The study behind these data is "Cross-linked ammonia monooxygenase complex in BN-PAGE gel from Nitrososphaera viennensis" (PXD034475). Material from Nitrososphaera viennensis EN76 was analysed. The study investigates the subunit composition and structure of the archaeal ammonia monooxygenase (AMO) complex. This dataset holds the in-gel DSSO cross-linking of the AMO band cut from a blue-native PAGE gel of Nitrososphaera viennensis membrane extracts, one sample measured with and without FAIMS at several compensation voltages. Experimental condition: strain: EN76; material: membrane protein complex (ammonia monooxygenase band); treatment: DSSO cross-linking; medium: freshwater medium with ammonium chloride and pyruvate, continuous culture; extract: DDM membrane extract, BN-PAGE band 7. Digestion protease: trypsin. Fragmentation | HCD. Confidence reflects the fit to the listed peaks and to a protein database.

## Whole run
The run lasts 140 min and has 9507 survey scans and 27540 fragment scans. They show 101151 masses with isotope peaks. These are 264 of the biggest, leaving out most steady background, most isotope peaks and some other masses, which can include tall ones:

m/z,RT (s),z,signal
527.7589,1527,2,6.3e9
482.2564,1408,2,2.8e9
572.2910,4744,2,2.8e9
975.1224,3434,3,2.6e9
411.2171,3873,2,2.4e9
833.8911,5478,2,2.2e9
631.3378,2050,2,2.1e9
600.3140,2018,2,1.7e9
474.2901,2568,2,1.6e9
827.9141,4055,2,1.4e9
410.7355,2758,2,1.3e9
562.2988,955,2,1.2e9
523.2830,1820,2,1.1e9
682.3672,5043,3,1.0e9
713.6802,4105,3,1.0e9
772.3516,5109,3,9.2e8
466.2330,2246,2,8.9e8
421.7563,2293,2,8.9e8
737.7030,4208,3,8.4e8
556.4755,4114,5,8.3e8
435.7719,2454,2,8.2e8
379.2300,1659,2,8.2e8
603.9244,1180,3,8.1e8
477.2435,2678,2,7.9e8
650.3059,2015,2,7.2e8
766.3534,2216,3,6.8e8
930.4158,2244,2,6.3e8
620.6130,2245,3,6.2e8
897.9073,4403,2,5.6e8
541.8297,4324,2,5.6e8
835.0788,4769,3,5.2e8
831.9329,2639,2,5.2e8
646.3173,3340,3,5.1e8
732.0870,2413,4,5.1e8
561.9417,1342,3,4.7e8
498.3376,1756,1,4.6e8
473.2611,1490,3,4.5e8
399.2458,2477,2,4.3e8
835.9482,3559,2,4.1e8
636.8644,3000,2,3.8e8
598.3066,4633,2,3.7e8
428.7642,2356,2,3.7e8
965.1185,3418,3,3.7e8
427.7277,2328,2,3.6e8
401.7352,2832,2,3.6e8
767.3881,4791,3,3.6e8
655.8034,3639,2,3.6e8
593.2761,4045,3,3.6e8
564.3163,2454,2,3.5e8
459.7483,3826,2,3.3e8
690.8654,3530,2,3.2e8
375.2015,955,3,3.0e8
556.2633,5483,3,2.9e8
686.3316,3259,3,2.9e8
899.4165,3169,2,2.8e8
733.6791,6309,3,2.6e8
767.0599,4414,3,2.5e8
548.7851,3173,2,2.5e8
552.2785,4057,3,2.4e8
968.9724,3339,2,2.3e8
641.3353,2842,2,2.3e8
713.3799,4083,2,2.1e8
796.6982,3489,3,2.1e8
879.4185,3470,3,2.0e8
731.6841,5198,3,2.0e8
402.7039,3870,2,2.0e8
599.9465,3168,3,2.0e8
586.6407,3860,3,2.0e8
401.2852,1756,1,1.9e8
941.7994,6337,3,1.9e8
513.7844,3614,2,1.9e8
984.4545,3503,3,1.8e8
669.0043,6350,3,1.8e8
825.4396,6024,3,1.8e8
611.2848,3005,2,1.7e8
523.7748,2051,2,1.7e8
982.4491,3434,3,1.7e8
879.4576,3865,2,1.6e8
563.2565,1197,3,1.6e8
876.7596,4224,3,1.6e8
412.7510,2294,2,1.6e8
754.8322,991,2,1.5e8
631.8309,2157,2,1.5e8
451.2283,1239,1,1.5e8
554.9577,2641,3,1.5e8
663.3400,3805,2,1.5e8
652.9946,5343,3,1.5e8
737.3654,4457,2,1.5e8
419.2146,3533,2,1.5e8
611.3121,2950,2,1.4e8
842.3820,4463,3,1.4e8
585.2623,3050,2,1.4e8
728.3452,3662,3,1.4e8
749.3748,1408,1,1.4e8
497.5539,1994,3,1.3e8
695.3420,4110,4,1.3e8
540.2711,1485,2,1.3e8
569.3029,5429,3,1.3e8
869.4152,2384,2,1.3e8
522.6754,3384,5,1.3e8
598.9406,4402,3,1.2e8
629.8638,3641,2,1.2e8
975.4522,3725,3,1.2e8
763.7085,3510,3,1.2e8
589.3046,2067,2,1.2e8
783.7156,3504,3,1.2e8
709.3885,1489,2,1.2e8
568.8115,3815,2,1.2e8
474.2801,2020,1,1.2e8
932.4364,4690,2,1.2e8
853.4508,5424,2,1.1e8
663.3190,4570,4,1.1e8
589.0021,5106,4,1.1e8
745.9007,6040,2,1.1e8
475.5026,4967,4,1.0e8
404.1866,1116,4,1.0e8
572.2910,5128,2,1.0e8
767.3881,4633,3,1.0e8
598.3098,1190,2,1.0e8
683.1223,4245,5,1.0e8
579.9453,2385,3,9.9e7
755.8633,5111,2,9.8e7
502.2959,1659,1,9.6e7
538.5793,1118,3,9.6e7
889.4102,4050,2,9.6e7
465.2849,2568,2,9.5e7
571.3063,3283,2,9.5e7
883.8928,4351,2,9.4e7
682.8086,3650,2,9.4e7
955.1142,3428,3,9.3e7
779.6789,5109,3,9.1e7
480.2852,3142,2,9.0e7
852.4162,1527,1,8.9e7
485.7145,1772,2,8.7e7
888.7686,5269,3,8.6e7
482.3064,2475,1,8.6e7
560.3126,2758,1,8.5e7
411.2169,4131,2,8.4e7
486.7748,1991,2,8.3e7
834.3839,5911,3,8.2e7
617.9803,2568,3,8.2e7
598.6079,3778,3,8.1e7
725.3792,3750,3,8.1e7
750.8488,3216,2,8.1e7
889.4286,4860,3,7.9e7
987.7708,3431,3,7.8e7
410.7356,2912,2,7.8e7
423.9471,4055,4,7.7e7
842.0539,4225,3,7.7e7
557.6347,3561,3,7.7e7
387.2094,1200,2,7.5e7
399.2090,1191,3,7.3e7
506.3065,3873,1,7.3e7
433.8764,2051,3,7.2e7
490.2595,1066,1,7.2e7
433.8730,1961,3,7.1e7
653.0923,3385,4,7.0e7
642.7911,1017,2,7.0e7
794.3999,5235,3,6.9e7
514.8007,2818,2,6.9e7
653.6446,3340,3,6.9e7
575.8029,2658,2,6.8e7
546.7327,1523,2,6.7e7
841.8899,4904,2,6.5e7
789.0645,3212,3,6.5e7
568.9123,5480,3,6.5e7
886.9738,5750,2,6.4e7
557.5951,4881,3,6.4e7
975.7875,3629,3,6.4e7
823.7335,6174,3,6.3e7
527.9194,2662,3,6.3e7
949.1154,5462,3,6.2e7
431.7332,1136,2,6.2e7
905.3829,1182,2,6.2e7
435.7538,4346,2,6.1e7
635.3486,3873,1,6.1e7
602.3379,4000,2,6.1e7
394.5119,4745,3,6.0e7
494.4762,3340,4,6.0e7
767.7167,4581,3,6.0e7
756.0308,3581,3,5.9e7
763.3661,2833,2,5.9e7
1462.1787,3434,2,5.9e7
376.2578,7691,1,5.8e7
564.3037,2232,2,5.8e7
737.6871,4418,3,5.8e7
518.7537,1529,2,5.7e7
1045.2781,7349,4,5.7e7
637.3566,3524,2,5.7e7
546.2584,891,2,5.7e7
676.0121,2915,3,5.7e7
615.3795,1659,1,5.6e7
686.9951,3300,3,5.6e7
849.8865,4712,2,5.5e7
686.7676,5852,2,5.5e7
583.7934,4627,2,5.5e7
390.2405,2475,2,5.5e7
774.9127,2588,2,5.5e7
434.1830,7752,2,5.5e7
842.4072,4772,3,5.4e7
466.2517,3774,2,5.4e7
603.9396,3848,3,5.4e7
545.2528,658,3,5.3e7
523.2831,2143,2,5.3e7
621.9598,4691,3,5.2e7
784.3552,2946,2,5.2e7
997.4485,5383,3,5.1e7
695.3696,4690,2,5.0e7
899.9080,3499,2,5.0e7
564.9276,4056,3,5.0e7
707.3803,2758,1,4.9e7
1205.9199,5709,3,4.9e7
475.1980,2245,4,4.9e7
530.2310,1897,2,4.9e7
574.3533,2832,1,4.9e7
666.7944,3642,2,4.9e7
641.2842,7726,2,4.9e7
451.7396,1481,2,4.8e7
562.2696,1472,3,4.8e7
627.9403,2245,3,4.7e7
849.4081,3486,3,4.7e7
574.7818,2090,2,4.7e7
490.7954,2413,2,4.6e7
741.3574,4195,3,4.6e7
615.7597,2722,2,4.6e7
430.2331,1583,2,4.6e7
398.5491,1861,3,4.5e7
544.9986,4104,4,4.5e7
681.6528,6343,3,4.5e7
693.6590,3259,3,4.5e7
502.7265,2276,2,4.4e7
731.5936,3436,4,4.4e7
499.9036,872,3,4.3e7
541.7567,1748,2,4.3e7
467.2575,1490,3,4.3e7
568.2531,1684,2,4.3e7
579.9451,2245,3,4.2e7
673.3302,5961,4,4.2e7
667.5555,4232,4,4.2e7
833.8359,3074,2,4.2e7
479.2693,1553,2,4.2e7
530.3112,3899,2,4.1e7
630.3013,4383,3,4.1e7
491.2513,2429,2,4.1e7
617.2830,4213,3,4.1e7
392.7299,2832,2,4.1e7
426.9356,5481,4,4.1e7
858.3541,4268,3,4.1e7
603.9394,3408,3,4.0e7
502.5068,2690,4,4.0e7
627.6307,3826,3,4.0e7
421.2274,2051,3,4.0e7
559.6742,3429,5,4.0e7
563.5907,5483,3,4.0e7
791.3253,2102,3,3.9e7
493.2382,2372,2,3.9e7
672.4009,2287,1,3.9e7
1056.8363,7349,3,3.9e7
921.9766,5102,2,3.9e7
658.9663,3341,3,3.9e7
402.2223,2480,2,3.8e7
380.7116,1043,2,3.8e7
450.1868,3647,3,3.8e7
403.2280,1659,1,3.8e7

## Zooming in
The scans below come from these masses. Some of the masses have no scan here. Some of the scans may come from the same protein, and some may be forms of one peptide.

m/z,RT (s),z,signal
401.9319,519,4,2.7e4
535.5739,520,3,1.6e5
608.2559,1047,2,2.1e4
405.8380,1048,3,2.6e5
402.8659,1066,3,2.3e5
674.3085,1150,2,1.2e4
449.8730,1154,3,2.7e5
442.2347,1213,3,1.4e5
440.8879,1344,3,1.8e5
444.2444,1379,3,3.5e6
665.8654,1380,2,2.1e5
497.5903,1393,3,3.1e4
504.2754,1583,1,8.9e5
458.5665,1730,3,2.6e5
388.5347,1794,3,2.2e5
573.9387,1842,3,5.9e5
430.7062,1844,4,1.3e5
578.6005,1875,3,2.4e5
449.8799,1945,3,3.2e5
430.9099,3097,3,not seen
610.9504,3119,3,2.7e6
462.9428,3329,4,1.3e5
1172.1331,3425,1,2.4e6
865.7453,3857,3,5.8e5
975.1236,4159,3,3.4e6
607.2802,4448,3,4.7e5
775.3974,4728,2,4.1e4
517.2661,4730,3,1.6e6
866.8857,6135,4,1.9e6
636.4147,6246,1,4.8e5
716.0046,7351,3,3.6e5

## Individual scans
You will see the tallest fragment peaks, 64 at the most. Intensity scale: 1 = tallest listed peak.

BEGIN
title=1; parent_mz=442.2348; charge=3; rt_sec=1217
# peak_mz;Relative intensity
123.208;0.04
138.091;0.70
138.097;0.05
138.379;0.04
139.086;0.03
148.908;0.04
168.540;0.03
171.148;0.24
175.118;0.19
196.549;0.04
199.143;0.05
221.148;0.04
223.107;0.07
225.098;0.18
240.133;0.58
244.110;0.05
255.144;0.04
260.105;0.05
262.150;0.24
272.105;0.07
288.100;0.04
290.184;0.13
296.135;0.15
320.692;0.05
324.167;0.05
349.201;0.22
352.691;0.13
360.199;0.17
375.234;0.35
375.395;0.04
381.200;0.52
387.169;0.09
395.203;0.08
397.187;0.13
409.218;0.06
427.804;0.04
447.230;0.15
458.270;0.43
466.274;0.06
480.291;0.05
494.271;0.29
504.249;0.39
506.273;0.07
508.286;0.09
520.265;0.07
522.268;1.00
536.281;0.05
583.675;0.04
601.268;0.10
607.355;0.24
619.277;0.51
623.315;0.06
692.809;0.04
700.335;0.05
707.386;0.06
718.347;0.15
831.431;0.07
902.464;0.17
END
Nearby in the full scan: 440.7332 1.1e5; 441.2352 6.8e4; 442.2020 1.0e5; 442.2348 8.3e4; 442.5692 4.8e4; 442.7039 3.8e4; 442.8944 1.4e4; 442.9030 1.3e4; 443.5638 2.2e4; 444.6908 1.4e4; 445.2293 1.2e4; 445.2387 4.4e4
Ion assignments:
175.118  y1 +R
360.199  y3 +GQ
447.230  y4 +S
504.249  y5 +G
619.277  y6 +D
718.347  y7 +V
831.431  y8 +I
902.464  y9 +A
520.265  y10++ +H
199.143  b2 +VV
494.271  b5 +SHA
607.355  b6 +I
601.268  y6-H2O
700.335  y7-H2O
171.148  a2
466.274  a5
296.135  int SHA
324.167  int VSH
395.203  int VSHA
409.218  int SHAI
Candidate: VVSHAIVDGSGQR
Confidence: very strong, 99%

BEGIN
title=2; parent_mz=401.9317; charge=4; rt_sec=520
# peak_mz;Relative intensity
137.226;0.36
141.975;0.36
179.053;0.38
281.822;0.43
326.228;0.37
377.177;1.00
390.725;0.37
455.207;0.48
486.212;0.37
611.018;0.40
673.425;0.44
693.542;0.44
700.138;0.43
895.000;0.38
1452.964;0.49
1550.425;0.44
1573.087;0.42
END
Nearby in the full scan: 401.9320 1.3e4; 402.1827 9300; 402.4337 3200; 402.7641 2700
Ion assignments:
377.177  y3 +SDR
Candidate: NQDHVAHPSNQSDR
Confidence: weak, 60%
Not ruled out: something unlisted, weak, 40%

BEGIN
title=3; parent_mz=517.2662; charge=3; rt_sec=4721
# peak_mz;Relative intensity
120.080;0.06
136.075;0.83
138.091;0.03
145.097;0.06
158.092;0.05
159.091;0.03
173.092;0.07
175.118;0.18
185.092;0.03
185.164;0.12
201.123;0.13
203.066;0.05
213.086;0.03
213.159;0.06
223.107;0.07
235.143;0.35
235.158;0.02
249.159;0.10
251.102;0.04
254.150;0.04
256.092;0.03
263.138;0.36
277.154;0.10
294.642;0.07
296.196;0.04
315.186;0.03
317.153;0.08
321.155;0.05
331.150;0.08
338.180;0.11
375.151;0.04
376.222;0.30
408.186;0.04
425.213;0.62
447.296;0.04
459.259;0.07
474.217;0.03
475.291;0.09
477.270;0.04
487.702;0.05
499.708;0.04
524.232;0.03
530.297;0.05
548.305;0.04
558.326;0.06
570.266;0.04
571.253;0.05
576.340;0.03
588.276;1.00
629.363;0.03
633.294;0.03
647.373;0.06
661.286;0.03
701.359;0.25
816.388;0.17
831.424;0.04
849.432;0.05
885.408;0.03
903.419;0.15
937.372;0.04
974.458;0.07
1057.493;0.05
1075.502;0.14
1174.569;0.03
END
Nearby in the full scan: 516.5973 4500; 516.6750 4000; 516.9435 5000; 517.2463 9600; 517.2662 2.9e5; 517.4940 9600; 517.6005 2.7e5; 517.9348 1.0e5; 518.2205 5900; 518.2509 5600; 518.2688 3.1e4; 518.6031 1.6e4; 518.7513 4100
Ion assignments:
175.118  y1 +R
338.180  y2 +Y
425.213  y3 +S
588.276  y4 +Y
294.642  y4++
701.359  y5 +L
816.388  y6 +D
903.419  y7 +S
974.458  y8 +A
1075.502  y9 +T
1174.569  y10 +V
263.138  b2 +VY
376.222  b3 +L
475.291  b4 +V
576.340  b5 +T
647.373  b6 +A
849.432  b8 +SD
158.092  y1-NH3
321.155  y2-NH3
408.186  y3-NH3
570.266  y4-H2O
571.253  y4-NH3
885.408  y7-H2O
1057.493  y9-H2O
558.326  b5-H2O
629.363  b6-H2O
831.424  b8-H2O
235.143  a2
447.296  a4
145.097  int TA-CO
173.092  int TA
185.164  int LV-CO
201.123  int VT
203.066  int SD
213.159  int LV
223.107  int YS-CO
249.159  int YL-CO
251.102  int YS
277.154  int YL
375.151  int TASD
477.270  int YLVT
136.075  Y immonium
Candidate: VYLVTASDLYSYR
Confidence: very strong, 99%

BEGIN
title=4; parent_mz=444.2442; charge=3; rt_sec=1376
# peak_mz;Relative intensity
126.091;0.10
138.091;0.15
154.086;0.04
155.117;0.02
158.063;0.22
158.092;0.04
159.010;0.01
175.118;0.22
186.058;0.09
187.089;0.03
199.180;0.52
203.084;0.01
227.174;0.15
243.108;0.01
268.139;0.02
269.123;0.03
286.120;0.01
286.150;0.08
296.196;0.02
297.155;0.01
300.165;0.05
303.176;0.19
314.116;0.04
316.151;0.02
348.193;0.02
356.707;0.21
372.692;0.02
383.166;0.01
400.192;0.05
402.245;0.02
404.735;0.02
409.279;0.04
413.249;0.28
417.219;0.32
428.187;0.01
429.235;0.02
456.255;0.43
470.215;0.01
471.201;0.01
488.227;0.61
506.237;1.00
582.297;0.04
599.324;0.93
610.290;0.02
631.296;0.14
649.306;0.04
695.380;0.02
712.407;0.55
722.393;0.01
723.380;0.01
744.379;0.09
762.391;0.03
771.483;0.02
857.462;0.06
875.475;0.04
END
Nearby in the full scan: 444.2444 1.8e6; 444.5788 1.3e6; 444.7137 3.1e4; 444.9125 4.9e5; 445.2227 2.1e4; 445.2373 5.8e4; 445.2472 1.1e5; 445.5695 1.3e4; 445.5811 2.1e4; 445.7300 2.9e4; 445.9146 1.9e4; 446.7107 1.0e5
Ion assignments:
175.118  y1 +R
316.151  b3 +SLD
429.235  b4 +L
631.296  b6 +DS
744.379  b7 +I
857.462  b8 +I
158.092  y1-NH3
456.255  y4-H2O
Candidate: SLDLDSIIAEVR
Confidence: strong, 90%

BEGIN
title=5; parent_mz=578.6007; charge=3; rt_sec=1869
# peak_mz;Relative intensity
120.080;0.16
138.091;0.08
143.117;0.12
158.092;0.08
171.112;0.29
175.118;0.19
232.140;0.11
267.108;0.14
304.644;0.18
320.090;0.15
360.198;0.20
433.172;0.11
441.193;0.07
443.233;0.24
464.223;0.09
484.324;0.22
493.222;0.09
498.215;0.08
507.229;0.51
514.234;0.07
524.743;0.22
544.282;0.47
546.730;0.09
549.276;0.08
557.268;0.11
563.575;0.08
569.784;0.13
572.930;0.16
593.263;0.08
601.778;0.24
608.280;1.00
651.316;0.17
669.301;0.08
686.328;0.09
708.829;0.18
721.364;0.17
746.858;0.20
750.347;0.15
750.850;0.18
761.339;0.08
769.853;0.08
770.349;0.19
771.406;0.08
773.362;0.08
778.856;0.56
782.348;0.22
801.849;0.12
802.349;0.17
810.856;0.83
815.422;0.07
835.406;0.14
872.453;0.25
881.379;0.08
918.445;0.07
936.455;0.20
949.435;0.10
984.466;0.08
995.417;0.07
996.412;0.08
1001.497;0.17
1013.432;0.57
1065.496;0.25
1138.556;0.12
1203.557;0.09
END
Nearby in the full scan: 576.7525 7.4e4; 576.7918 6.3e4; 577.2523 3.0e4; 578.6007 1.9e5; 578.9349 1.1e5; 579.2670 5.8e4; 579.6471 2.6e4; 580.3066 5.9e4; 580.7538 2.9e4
Ion assignments:
175.118  y1 +R
232.140  y2 +G
360.198  y3 +Q
507.229  y4 +M(+15.99)
608.280  y5 +T
304.644  y5++
721.364  y6 +I
835.406  y7 +N
936.455  y8 +T
1065.496  y9 +E
601.778  y10++ +H
651.316  y11++ +V
708.829  y12++ +D
782.348  y13++ +M(+15.99)
810.856  y14++ +G
171.112  b2 +LG
433.172  b4 +M(+15.99)D
669.301  b6 +VH
1013.432  b9 +ETN
158.092  y1-NH3
443.233  y4-CH4SO
544.282  y5-CH4SO
771.406  y7-CH4SO
872.453  y8-CH4SO
918.445  y8-H2O
1001.497  y9-CH4SO
524.743  y9-NH3++
1138.556  y10-CH4SO
569.784  y10-CH4SO++
593.263  y10-NH3++
750.347  y13-CH4SO++
778.856  y14-CH4SO++
801.849  y14-H2O++
802.349  y14-NH3++
514.234  b5-H2O
881.379  b8-H2O
441.193  b8-H2O++
949.435  b9-CH4SO
995.417  b9-H2O
996.412  b9-NH3
498.215  b9-H2O++
143.117  a2
557.268  parent-CH4SO+++
572.930  parent-NH3+++
267.108  int HE
320.090  int GM(+15.99)D
750.850  y13-CH4SO++ isotope
Candidate: LGM(+15.99)DVHETNITM(+15.99)QGR
Confidence: very strong, 99%

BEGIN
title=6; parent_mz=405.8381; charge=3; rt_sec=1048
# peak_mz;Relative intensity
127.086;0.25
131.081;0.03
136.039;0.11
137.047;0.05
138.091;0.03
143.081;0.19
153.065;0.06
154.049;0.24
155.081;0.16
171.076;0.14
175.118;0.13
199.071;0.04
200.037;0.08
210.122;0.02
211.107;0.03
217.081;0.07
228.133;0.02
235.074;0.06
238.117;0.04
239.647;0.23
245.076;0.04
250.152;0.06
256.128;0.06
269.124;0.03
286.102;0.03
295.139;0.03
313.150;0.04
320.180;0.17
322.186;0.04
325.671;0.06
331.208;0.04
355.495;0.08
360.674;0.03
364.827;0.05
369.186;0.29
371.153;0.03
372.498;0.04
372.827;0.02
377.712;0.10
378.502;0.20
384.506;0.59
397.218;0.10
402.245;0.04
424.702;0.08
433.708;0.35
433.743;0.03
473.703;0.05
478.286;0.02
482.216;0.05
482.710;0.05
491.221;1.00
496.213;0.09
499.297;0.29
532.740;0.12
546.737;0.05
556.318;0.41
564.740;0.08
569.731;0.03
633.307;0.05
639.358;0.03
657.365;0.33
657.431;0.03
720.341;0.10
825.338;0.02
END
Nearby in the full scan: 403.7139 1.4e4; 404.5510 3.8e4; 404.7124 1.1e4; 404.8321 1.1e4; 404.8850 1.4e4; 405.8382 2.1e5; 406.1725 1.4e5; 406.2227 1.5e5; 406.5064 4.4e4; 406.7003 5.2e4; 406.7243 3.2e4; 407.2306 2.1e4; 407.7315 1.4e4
Ion assignments:
175.118  y1 +R
322.186  y2 +F
478.286  y3 +R
239.647  y3++
325.671  y5++ +GD
369.186  y6++ +S
433.708  y7++ +E
491.221  y8++ +D
564.740  y9++ +M(+15.99)
235.074  b2 +SM(+15.99)
633.307  y5-NH3
720.341  y6-NH3
360.674  y6-NH3++
424.702  y7-H2O++
482.216  y8-H2O++
482.710  y8-NH3++
532.740  y9-CH4SO++
171.076  b2-CH4SO
286.102  b3-CH4SO
384.506  parent-CH4SO+++
Candidate: SM(+15.99)DESGDRFR
Confidence: very strong, 99%

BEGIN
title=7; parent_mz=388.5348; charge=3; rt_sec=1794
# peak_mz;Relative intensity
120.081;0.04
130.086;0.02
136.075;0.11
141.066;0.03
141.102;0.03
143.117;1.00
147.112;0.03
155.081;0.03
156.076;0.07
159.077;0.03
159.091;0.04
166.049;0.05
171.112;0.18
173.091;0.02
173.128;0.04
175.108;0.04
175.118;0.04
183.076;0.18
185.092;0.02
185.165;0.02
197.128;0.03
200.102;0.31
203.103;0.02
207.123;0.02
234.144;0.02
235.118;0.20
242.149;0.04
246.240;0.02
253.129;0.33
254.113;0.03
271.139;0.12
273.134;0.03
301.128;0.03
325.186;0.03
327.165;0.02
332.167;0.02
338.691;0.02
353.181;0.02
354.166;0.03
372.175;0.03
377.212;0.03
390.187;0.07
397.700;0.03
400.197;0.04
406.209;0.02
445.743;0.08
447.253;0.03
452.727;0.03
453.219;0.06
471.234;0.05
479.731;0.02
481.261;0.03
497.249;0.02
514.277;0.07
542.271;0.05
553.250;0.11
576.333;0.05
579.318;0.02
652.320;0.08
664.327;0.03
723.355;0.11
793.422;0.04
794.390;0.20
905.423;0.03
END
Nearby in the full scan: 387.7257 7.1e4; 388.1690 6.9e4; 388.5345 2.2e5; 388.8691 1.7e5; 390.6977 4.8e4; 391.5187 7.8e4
Ion assignments:
156.076  y1 +H
253.129  y2 +P
390.187  y3 +H
553.250  y4 +Y
652.320  y5 +V
723.355  y6 +A
794.390  y7 +A
397.700  y7++
497.249  y9++ +AQ
171.112  b2 +GI
242.149  b3 +A
235.118  y2-H2O
372.175  y3-H2O
905.423  y8-NH3
453.219  y8-NH3++
353.181  b4-NH3
143.117  a2
200.102  int AQ
271.139  int AQA
273.134  int YH-CO
301.128  int YH
400.197  int VYH
471.234  int AVYH
136.075  Y immonium
Candidate: GIAQAAVYHPH
Confidence: very strong, 99%

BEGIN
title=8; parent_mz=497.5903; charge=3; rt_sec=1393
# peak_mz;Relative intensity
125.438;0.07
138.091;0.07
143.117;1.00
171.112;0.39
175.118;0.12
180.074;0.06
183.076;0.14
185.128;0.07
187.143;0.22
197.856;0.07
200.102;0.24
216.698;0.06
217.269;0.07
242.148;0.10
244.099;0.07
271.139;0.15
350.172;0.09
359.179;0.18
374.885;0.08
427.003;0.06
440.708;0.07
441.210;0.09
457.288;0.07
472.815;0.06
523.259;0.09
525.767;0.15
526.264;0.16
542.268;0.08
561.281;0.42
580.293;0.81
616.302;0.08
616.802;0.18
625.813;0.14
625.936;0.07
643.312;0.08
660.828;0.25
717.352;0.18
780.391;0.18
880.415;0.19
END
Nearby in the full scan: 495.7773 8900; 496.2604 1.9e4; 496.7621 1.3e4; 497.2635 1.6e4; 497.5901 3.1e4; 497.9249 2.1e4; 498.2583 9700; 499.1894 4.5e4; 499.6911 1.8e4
Compared with scan 7, the neutral mass is about 327.17 Da heavier. Shared peaks include that scan's b2 and b3. Shifted by that mass, divided by the ion's charge: that scan's y2 to 580.293 (y6 here), y3 to 717.352 (y7 here), y4 to 880.415 (y8 here), y7++ to 561.281 (y11++ here), y9++ to 660.828 (y13++ here).
Ion assignments:
175.118  y1 +R
580.293  y6
717.352  y7 +H
359.179  y7++
880.415  y8 +Y
440.708  y8++
525.767  y10++ +AV
561.281  y11++ +A
660.828  y13++ +AQ
171.112  b2 +GI
242.148  b3 +A
616.802  y12-NH3++
143.117  a2
185.128  int IA
200.102  int AQ
271.139  int AQA
526.264  y10++ isotope
Candidate: GIAQAAVYHPHGGGR
Confidence: very strong, 99%

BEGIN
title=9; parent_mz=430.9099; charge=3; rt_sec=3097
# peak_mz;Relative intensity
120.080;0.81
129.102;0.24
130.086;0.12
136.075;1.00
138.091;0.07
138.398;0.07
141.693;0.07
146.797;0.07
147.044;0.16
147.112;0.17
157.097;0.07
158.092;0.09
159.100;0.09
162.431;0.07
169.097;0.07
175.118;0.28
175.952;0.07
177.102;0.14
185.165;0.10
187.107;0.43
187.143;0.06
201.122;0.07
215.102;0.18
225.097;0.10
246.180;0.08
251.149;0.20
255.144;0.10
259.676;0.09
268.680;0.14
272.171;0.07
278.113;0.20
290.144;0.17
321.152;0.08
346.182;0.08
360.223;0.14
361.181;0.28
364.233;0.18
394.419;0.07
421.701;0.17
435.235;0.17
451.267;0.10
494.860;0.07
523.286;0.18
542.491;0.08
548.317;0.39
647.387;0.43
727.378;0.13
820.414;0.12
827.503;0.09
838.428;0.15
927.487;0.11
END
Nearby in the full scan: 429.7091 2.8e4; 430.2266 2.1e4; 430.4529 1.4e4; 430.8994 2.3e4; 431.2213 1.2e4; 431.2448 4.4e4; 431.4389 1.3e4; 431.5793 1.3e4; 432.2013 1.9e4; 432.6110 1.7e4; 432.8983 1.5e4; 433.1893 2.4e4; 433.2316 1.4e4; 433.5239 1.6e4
Ion assignments:
147.112  y1 +K
246.180  y2 +V
360.223  y3 +N
523.286  y4 +Y
727.378  y6 +GF
927.487  y8 +SI
364.233  b3 +LIH
451.267  b4 +S
129.102  y1-H2O
130.086  y1-NH3
120.080  F immonium
136.075  Y immonium
Candidate: LIHSIGFYNVK
Confidence: very strong, 99%

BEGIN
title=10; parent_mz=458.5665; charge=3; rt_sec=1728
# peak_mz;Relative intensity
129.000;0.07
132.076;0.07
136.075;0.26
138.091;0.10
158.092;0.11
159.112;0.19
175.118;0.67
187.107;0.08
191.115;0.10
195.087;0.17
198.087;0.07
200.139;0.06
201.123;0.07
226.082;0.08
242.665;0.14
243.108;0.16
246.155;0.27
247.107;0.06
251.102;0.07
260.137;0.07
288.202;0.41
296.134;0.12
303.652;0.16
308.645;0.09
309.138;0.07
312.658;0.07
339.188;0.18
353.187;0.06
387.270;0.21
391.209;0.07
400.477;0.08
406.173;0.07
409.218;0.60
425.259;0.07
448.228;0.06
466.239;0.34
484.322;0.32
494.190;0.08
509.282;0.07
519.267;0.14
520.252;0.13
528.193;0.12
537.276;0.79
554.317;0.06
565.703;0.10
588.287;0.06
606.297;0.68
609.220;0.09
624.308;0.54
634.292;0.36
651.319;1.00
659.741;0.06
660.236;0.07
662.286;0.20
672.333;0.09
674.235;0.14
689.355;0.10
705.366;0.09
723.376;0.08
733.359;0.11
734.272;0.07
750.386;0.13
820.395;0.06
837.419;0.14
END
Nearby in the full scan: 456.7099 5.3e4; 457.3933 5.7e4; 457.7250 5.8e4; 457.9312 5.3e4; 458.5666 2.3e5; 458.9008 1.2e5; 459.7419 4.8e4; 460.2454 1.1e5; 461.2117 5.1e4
Ion assignments:
175.118  y1 +R
246.155  y2 +A
651.319  y5 +NQY
750.386  y6 +V
195.087  b2 +HG
296.134  b3 +T
409.218  b4 +I
466.239  b5 +G
537.276  b6 +A
624.308  b7 +S
312.658  b7++
723.376  b8 +V
837.419  b9 +N
158.092  y1-NH3
520.252  y4-NH3
634.292  y5-NH3
733.359  y6-NH3
391.209  b4-H2O
448.228  b5-H2O
519.267  b6-H2O
260.137  b6-H2O++
606.297  b7-H2O
303.652  b7-H2O++
705.366  b8-H2O
353.187  b8-H2O++
820.395  b9-NH3
509.282  a6
159.112  int SV-CO
187.107  int SV
243.108  int NQ
406.173  int NQY
136.075  Y immonium
Candidate: HGTIGASVNQYAR
Confidence: very strong, 99%

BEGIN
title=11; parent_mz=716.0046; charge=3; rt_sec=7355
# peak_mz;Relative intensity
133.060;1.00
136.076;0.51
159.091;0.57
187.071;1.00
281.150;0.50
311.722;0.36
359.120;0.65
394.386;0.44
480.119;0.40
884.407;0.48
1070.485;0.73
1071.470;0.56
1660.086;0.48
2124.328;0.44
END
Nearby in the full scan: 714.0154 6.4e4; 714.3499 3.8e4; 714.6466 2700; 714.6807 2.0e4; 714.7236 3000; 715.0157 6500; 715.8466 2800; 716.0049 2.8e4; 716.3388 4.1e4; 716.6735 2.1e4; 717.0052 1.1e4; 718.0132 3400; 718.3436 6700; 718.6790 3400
Ion assignments: -
Candidate: unassigned

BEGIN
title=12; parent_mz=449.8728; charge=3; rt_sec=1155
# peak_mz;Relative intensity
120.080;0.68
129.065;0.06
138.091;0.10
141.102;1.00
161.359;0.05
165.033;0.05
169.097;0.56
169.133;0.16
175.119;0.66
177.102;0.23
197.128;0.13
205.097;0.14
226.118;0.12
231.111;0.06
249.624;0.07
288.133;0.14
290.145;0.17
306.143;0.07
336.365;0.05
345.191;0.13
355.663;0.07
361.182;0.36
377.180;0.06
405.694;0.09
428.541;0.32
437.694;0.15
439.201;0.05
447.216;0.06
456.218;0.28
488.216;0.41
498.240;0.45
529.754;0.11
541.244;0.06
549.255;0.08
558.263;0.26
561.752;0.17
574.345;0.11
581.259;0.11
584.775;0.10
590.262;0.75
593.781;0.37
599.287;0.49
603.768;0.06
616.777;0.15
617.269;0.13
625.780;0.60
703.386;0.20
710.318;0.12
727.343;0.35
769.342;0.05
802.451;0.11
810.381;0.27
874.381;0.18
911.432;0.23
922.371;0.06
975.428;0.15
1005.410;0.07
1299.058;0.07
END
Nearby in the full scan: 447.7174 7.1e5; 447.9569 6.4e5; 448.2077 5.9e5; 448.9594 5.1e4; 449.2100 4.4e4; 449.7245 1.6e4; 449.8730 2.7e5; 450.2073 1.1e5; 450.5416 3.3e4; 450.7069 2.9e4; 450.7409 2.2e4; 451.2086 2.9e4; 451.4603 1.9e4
Ion assignments:
175.119  y1 +R
290.145  y2 +D
361.182  y3 +A
498.240  y4 +H
249.624  y4++
599.287  y5 +T
727.343  y6 +Q
874.381  y7 +M(+15.99)
437.694  y7++
975.428  y8 +T
488.216  y8++
561.752  y9++ +F
590.262  y10++ +G
625.780  y11++ +A
169.097  b2 +PA
226.118  b3 +G
710.318  y6-NH3
355.663  y6-NH3++
810.381  y7-CH4SO
405.694  y7-CH4SO++
911.432  y8-CH4SO
529.754  y9-CH4SO++
558.263  y10-CH4SO++
581.259  y10-H2O++
593.781  y11-CH4SO++
616.777  y11-H2O++
617.269  y11-NH3++
456.218  b5-H2O
141.102  a2
428.541  parent-CH4SO+++
129.065  int AG
177.102  int GF-CO
205.097  int GF
288.133  int GFT-H2O
306.143  int GFT
377.180  int AGFT
120.080  F immonium
Candidate: PAGFTM(+15.99)QTHADR
Confidence: very strong, 99%

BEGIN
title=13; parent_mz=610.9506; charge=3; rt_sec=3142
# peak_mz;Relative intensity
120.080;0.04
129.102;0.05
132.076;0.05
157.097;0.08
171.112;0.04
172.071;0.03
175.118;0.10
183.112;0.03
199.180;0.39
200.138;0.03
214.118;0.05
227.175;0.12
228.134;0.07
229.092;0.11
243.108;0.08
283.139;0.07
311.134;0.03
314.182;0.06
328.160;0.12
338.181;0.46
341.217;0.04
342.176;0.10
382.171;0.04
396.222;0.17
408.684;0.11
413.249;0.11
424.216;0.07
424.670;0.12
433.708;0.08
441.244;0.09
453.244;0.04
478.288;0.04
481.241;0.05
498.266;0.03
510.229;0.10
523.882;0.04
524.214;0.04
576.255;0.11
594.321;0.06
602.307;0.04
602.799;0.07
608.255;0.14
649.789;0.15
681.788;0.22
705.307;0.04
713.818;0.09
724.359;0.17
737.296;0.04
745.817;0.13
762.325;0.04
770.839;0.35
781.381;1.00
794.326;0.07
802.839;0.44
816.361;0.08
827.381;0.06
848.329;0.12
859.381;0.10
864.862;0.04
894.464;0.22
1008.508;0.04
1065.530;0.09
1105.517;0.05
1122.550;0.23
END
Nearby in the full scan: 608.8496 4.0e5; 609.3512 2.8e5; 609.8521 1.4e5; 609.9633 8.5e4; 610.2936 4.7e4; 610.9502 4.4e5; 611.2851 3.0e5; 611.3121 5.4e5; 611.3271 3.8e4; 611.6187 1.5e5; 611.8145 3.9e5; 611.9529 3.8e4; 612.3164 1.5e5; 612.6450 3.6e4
Relative to scan 6, the neutral mass is about 615.34 Da heavier. Recurring here: that scan's y1, y3 and y7++.
Ion assignments:
175.118  y1 +R
478.288  y3 +RF
433.708  y7++
608.255  y10++ +SM(+15.99)D
681.788  y11++ +F
745.817  y12++ +Q
802.839  y13++ +N
859.381  y14++ +L
227.175  b2 +LL
341.217  b3 +N
576.255  y10-CH4SO++
649.789  y11-CH4SO++
713.818  y12-CH4SO++
770.839  y13-CH4SO++
794.326  y13-NH3++
827.381  y14-CH4SO++
199.180  a2
120.080  F immonium
Candidate: LLNQFSM(+15.99)DESGDRFR
Confidence: very strong, 99%

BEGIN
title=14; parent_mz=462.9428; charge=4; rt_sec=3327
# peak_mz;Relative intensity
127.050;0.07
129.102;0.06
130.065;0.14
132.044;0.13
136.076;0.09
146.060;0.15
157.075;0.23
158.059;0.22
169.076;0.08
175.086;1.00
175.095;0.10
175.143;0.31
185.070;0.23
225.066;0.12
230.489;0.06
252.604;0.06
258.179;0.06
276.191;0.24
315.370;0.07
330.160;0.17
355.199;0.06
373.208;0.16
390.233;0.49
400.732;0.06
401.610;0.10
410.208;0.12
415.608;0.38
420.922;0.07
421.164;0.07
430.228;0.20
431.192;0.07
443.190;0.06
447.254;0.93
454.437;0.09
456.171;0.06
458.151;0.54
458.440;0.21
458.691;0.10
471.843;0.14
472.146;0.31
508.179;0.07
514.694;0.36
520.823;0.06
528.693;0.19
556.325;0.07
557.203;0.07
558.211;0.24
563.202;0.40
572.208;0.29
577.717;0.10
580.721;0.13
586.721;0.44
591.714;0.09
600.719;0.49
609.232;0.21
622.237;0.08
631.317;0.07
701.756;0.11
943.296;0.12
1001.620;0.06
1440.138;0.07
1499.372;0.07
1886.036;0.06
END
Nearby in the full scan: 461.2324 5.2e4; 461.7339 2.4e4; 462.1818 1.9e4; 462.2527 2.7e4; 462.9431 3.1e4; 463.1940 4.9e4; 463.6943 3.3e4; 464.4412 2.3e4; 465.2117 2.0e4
Ion assignments: -
Candidate: none found

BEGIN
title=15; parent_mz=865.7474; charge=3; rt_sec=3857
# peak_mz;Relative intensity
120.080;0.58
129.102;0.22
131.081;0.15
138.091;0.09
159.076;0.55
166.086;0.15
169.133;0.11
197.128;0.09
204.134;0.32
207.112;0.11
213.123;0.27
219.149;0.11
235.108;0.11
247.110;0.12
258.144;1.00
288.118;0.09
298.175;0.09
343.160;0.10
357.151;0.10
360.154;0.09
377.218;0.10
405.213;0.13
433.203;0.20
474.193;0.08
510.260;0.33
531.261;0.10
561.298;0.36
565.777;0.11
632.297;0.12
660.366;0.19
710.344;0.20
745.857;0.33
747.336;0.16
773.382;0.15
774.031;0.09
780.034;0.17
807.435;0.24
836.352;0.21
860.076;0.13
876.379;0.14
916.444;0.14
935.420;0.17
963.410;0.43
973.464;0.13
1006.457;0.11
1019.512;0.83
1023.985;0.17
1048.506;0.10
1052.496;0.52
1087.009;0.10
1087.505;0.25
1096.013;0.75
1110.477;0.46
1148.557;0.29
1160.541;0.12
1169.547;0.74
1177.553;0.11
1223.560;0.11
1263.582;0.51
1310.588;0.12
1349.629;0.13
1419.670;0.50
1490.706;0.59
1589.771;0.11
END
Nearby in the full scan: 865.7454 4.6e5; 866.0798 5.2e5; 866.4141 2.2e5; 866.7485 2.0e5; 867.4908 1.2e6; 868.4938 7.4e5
Ion assignments:
204.134  y2 +GK
433.203  y4 +ND
561.298  y5 +K
660.366  y6 +V
807.435  y7 +F
1019.512  y9 +PD
510.260  y9++
1148.557  y10 +E
1263.582  y11 +D
632.297  y11++
1419.670  y13 +GV
710.344  y13++
1490.706  y14 +A
745.857  y14++
1589.771  y15 +V
916.444  y17++ +NQ
973.464  y18++ +N
1023.985  y19++ +T
1052.496  y20++ +G
1096.013  y21++ +S
1169.547  y22++ +F
780.034  y22+++
159.076  b2 +TG
258.144  b3 +V
405.213  b4 +F
1006.457  b10
129.102  y1-H2O
565.777  y10-H2O++
1087.009  y21-H2O++
1160.541  y22-H2O++
747.336  b8-NH3
1087.505  b11-H2O
131.081  a2
377.218  a4
860.076  parent-NH3+++
207.112  int FS-CO
235.108  int FS
343.160  int AGVD
357.151  int NNQ
360.154  int PDF
120.080  F immonium
Candidate: TGVFSGTNNQVAGVDEPDFVKNDGK
Confidence: very strong, 99%

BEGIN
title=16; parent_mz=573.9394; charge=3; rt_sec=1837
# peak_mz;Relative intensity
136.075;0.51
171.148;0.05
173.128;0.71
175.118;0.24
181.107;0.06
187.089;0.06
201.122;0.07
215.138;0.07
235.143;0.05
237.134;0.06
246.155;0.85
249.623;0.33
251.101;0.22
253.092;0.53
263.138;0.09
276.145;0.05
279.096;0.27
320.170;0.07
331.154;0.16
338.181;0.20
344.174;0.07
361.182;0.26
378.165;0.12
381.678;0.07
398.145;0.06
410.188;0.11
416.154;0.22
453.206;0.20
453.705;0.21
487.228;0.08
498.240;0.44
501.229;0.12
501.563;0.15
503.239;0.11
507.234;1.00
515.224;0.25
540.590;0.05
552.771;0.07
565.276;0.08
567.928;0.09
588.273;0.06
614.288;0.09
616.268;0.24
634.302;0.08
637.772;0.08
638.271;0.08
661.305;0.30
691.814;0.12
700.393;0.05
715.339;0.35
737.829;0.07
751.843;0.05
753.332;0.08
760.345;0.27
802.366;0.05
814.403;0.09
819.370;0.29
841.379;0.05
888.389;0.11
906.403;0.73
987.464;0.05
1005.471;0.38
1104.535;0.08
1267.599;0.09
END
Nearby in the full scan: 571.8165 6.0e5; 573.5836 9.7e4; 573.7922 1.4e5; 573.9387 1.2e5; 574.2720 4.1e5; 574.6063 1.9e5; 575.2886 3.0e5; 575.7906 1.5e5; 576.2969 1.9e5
Ion assignments:
175.118  y1 +R
246.155  y2 +A
361.182  y3 +D
498.240  y4 +H
249.623  y4++
661.305  y5 +Y
331.154  y5++
381.678  y6++ +T
819.370  y7 +G
410.188  y7++
906.403  y8 +S
453.705  y8++
1005.471  y9 +V
503.239  y9++
1104.535  y10 +V
552.771  y10++
1267.599  y11 +Y
634.302  y11++
691.814  y12++ +D
760.345  y13++ +H
507.234  y13+++
201.122  b2 +TV
338.181  b3 +H
453.206  b4 +D
616.268  b5 +Y
715.339  b6 +V
814.403  b7 +V
737.829  b13++
888.389  y8-H2O
987.464  y9-H2O
320.170  b3-H2O
173.128  a2
588.273  a5
235.143  int YV-CO
237.134  int VH
251.101  int DY-CO
253.092  int HD
263.138  int YV
279.096  int DY
378.165  int DYV
416.154  int HDY
515.224  int VHDY
136.075  Y immonium
Candidate: TVHDYVVSGTYHDAR
Confidence: very strong, 99%

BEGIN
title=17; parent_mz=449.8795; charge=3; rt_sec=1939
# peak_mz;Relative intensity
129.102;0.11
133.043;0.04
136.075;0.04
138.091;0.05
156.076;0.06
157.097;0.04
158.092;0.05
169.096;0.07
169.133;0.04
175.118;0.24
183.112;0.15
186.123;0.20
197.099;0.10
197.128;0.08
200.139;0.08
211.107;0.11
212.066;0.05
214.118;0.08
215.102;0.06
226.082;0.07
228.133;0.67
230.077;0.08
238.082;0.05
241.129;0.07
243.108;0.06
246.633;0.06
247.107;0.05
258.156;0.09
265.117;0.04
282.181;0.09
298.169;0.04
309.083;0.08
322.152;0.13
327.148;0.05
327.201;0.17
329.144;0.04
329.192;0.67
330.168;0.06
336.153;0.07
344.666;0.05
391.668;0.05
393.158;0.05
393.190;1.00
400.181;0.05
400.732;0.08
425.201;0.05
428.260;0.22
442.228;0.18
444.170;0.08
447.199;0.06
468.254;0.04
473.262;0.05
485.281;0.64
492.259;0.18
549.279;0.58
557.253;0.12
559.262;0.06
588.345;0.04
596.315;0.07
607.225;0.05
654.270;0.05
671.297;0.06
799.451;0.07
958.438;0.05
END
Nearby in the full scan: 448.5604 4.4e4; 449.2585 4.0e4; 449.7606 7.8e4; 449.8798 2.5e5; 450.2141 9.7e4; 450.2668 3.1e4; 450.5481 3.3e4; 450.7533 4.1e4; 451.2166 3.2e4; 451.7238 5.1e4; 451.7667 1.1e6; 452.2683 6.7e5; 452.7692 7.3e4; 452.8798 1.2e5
Ion assignments:
175.118  y1 +R
322.152  y2 +M(+15.99)
393.190  y3 +A
197.099  y3++
492.259  y4 +V
246.633  y4++
549.279  y5 +G
228.133  b2 +LN
327.201  b3 +V
442.228  b4 +D
557.253  b5 +D
671.297  b6 +N
158.092  y1-NH3
258.156  y2-CH4SO
329.192  y3-CH4SO
428.260  y4-CH4SO
485.281  y5-CH4SO
211.107  b2-NH3
425.201  b4-NH3
654.270  b6-NH3
200.139  a2
129.102  int GV-CO
157.097  int GV
186.123  int NV-CO
214.118  int NV
215.102  int VD
230.077  int DN
243.108  int NQ
329.144  int NVD
444.170  int NVDD
Candidate: LNVDDNQGVAM(+15.99)R
Confidence: very strong, 99%

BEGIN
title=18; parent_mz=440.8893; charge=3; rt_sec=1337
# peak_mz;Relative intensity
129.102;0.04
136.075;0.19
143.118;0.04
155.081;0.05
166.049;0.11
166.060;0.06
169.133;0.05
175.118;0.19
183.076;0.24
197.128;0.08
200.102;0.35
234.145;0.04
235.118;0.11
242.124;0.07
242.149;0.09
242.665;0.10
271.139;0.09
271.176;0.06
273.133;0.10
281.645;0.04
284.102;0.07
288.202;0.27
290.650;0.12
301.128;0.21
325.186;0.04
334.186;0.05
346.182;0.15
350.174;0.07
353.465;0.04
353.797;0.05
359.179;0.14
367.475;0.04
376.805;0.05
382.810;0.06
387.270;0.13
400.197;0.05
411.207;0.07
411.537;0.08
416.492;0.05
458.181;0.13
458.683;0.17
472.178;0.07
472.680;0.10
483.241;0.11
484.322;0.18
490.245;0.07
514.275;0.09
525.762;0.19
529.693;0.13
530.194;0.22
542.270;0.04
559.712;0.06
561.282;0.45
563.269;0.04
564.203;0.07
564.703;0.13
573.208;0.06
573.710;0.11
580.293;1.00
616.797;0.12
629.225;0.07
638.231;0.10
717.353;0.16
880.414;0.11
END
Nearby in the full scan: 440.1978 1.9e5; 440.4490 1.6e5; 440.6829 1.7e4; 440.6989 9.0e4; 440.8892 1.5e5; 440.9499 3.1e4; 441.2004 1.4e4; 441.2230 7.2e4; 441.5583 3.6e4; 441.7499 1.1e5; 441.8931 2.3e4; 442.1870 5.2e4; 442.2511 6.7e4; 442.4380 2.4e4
Against scan 8, this peptide measures about 170.10 Da lighter. Shared peaks include that scan's y1, y6, y7, y7++, y8, y10++ and y11++.
Ion assignments:
175.118  y1 +R
346.182  y4 +GGG
483.241  y5 +H
242.124  y5++
580.293  y6 +P
290.650  y6++
717.353  y7 +H
359.179  y7++
880.414  y8 +Y
490.245  y9++ +V
525.762  y10++ +A
561.282  y11++ +A
200.102  b2 +AQ
271.139  b3 +A
563.269  y6-NH3
616.797  y12-NH3++
183.076  b2-NH3
235.118  int HP
242.149  int AAV
273.133  int YH-CO
301.128  int YH
400.197  int VYH
136.075  Y immonium
Candidate: AQAAVYHPHGGGR
Confidence: very strong, 99%

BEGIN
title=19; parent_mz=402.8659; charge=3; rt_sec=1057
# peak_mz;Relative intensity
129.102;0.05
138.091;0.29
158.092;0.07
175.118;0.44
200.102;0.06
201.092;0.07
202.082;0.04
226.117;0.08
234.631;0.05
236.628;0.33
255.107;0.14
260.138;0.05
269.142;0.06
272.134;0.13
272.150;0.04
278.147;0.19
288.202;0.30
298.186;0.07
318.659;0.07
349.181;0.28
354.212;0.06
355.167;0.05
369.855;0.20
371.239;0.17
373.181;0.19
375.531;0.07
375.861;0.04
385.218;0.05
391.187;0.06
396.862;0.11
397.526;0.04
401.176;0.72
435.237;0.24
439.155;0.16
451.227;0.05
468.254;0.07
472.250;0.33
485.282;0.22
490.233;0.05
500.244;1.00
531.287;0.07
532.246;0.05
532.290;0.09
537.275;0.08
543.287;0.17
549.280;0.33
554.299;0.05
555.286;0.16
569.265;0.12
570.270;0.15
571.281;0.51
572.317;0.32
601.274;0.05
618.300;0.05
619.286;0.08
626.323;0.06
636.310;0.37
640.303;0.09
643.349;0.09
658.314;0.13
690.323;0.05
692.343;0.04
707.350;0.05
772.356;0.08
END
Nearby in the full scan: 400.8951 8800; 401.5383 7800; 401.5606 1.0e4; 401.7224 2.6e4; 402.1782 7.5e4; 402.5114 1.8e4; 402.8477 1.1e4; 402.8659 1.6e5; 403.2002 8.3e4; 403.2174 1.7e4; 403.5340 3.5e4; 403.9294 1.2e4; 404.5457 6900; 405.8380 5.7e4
Ion assignments:
175.118  y1 +R
288.202  y2 +I
435.237  y3 +M(+15.99)
549.280  y4 +N
636.310  y5 +S
318.659  y5++
707.350  y6 +A
272.134  b2 +DR
401.176  b3 +E
201.092  b3++
500.244  b4 +V
571.281  b5 +A
658.314  b6 +S
772.356  b7 +N
158.092  y1-NH3
371.239  y3-CH4SO
485.282  y4-CH4SO
572.317  y5-CH4SO
618.300  y5-H2O
619.286  y5-NH3
643.349  y6-CH4SO
690.323  y6-NH3
537.275  y9-H2O++
255.107  b2-NH3
640.303  b6-H2O
373.181  a3
472.250  a4
543.287  a5
396.862  parent-H2O+++
202.082  int SN
385.218  int REV
Candidate: DREVASNM(+15.99)IR
Confidence: very strong, 99%

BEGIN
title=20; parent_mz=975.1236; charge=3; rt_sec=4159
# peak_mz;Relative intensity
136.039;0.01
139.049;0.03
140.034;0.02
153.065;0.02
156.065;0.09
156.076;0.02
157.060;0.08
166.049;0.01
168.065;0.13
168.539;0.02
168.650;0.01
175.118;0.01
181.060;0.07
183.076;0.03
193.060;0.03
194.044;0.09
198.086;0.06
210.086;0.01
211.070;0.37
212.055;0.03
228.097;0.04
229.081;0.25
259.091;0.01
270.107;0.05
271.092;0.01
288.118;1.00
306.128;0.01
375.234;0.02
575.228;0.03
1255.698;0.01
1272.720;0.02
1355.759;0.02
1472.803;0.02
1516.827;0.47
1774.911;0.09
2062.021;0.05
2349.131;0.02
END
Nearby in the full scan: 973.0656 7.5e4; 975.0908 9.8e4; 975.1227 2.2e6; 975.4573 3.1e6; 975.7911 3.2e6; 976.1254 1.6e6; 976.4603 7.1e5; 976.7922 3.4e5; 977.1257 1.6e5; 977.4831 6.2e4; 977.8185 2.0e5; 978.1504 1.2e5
Ion assignments: -
Candidate: unknown

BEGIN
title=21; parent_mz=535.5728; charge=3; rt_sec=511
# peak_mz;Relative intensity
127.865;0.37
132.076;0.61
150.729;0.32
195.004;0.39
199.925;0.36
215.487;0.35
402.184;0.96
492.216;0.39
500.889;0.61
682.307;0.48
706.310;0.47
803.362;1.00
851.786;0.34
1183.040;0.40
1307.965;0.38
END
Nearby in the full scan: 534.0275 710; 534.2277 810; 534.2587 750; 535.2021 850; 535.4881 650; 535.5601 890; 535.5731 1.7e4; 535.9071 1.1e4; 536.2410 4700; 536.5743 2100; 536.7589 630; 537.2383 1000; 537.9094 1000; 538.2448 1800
Ion assignments:
706.310  y6
803.362  y7 +P
402.184  y7++
Candidate: NQDHVAHPSNQSDR
Confidence: weak, 60%
Not ruled out: something unlisted, weak, 40%

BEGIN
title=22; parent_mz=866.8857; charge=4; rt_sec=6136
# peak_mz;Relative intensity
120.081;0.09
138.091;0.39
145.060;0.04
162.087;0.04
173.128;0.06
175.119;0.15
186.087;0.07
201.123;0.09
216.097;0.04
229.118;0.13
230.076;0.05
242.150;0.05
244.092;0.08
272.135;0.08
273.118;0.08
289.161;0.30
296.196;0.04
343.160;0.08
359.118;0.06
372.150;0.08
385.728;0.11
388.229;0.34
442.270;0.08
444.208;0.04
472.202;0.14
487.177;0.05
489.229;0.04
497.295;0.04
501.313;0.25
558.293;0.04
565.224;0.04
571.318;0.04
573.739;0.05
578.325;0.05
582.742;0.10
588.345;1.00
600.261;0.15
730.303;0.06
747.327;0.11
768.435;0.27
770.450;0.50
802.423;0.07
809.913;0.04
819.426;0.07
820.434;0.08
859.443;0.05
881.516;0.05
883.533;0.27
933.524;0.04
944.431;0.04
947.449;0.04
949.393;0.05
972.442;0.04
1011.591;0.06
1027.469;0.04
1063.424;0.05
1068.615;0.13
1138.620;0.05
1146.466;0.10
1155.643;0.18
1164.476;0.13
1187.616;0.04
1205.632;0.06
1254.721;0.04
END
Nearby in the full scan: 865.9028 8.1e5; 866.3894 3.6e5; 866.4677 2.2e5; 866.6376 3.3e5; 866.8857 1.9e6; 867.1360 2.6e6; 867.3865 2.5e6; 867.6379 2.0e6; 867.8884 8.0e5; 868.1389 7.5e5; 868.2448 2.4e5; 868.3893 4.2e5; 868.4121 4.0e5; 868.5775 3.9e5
Ion assignments: -
Candidate: no reliable match

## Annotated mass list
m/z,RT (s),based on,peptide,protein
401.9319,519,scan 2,NQDHVAHPSNQSDR (uncertain),"Piwi domain-containing protein (A0A060HNJ0), if the peptide is right"
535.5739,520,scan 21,NQDHVAHPSNQSDR (uncertain),"Piwi domain-containing protein (A0A060HNJ0), if the peptide is right"
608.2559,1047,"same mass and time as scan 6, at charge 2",SM(+15.99)DESGDRFR,Beta propeller domain containing protein (A0A060HML7)
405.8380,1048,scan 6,SM(+15.99)DESGDRFR,Beta propeller domain containing protein (A0A060HML7)
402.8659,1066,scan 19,DREVASNM(+15.99)IR,cofD
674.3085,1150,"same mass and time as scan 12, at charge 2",PAGFTM(+15.99)QTHADR,4Fe-4S ferredoxin iron-sulfur binding domain protein (A0A060HBR3)
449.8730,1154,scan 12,PAGFTM(+15.99)QTHADR,4Fe-4S ferredoxin iron-sulfur binding domain protein (A0A060HBR3)
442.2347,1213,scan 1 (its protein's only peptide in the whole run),VVSHAIVDGSGQR,Uncharacterized protein (A0A060HSF4) (rests on one peptide)
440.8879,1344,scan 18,AQAAVYHPHGGGR,rpl2p
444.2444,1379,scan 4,SLDLDSIIAEVR,-
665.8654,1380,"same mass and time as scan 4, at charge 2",SLDLDSIIAEVR,-
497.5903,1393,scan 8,GIAQAAVYHPHGGGR,rpl2p
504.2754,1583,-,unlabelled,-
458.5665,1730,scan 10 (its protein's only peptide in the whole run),HGTIGASVNQYAR,type I site-specific deoxyribonuclease (A0A060HLY9) (rests on one peptide)
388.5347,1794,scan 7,GIAQAAVYHPH,rpl2p
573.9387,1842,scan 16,TVHDYVVSGTYHDAR,Beta propeller domain containing protein (A0A060HML7)
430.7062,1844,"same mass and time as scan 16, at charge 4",TVHDYVVSGTYHDAR,Beta propeller domain containing protein (A0A060HML7)
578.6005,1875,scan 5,LGM(+15.99)DVHETNITM(+15.99)QGR,cofD
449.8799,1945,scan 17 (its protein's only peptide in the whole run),LNVDDNQGVAM(+15.99)R,trxA1 (rests on one peptide)
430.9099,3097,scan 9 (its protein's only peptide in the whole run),LIHSIGFYNVK,nth (rests on one peptide)
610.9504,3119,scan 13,LLNQFSM(+15.99)DESGDRFR,Beta propeller domain containing protein (A0A060HML7)
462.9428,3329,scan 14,unlabelled,-
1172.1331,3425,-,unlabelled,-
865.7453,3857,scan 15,TGVFSGTNNQVAGVDEPDFVKNDGK,Beta propeller domain containing protein (A0A060HML7)
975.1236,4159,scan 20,unlabelled,-
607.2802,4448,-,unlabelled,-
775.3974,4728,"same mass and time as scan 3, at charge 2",VYLVTASDLYSYR,Beta propeller domain containing protein (A0A060HML7)
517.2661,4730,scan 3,VYLVTASDLYSYR,Beta propeller domain containing protein (A0A060HML7)
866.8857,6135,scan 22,unlabelled,-
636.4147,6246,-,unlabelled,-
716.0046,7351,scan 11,unlabelled,-

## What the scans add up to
- Scans 3, 6, 13, 15 and 16: 5 peptides of Beta propeller domain containing protein (NVIE_002220, A0A060HML7). These scans cover residues 139-163, 253-267, 273-285 and 471-485 of its 766 residues.
- Scans 5 and 19: 2 peptides of LPPG:FO 2-phospho-L-lactate transferase (cofD, A0A060HC34). These scans cover residues 323-332 and 334-348 of its 367 residues.
- Scans 7, 8 and 18: 3 peptides of Large ribosomal subunit protein uL2 (rpl2p, A0A060HNR3). These scans cover residues 192-206 of its 246 residues.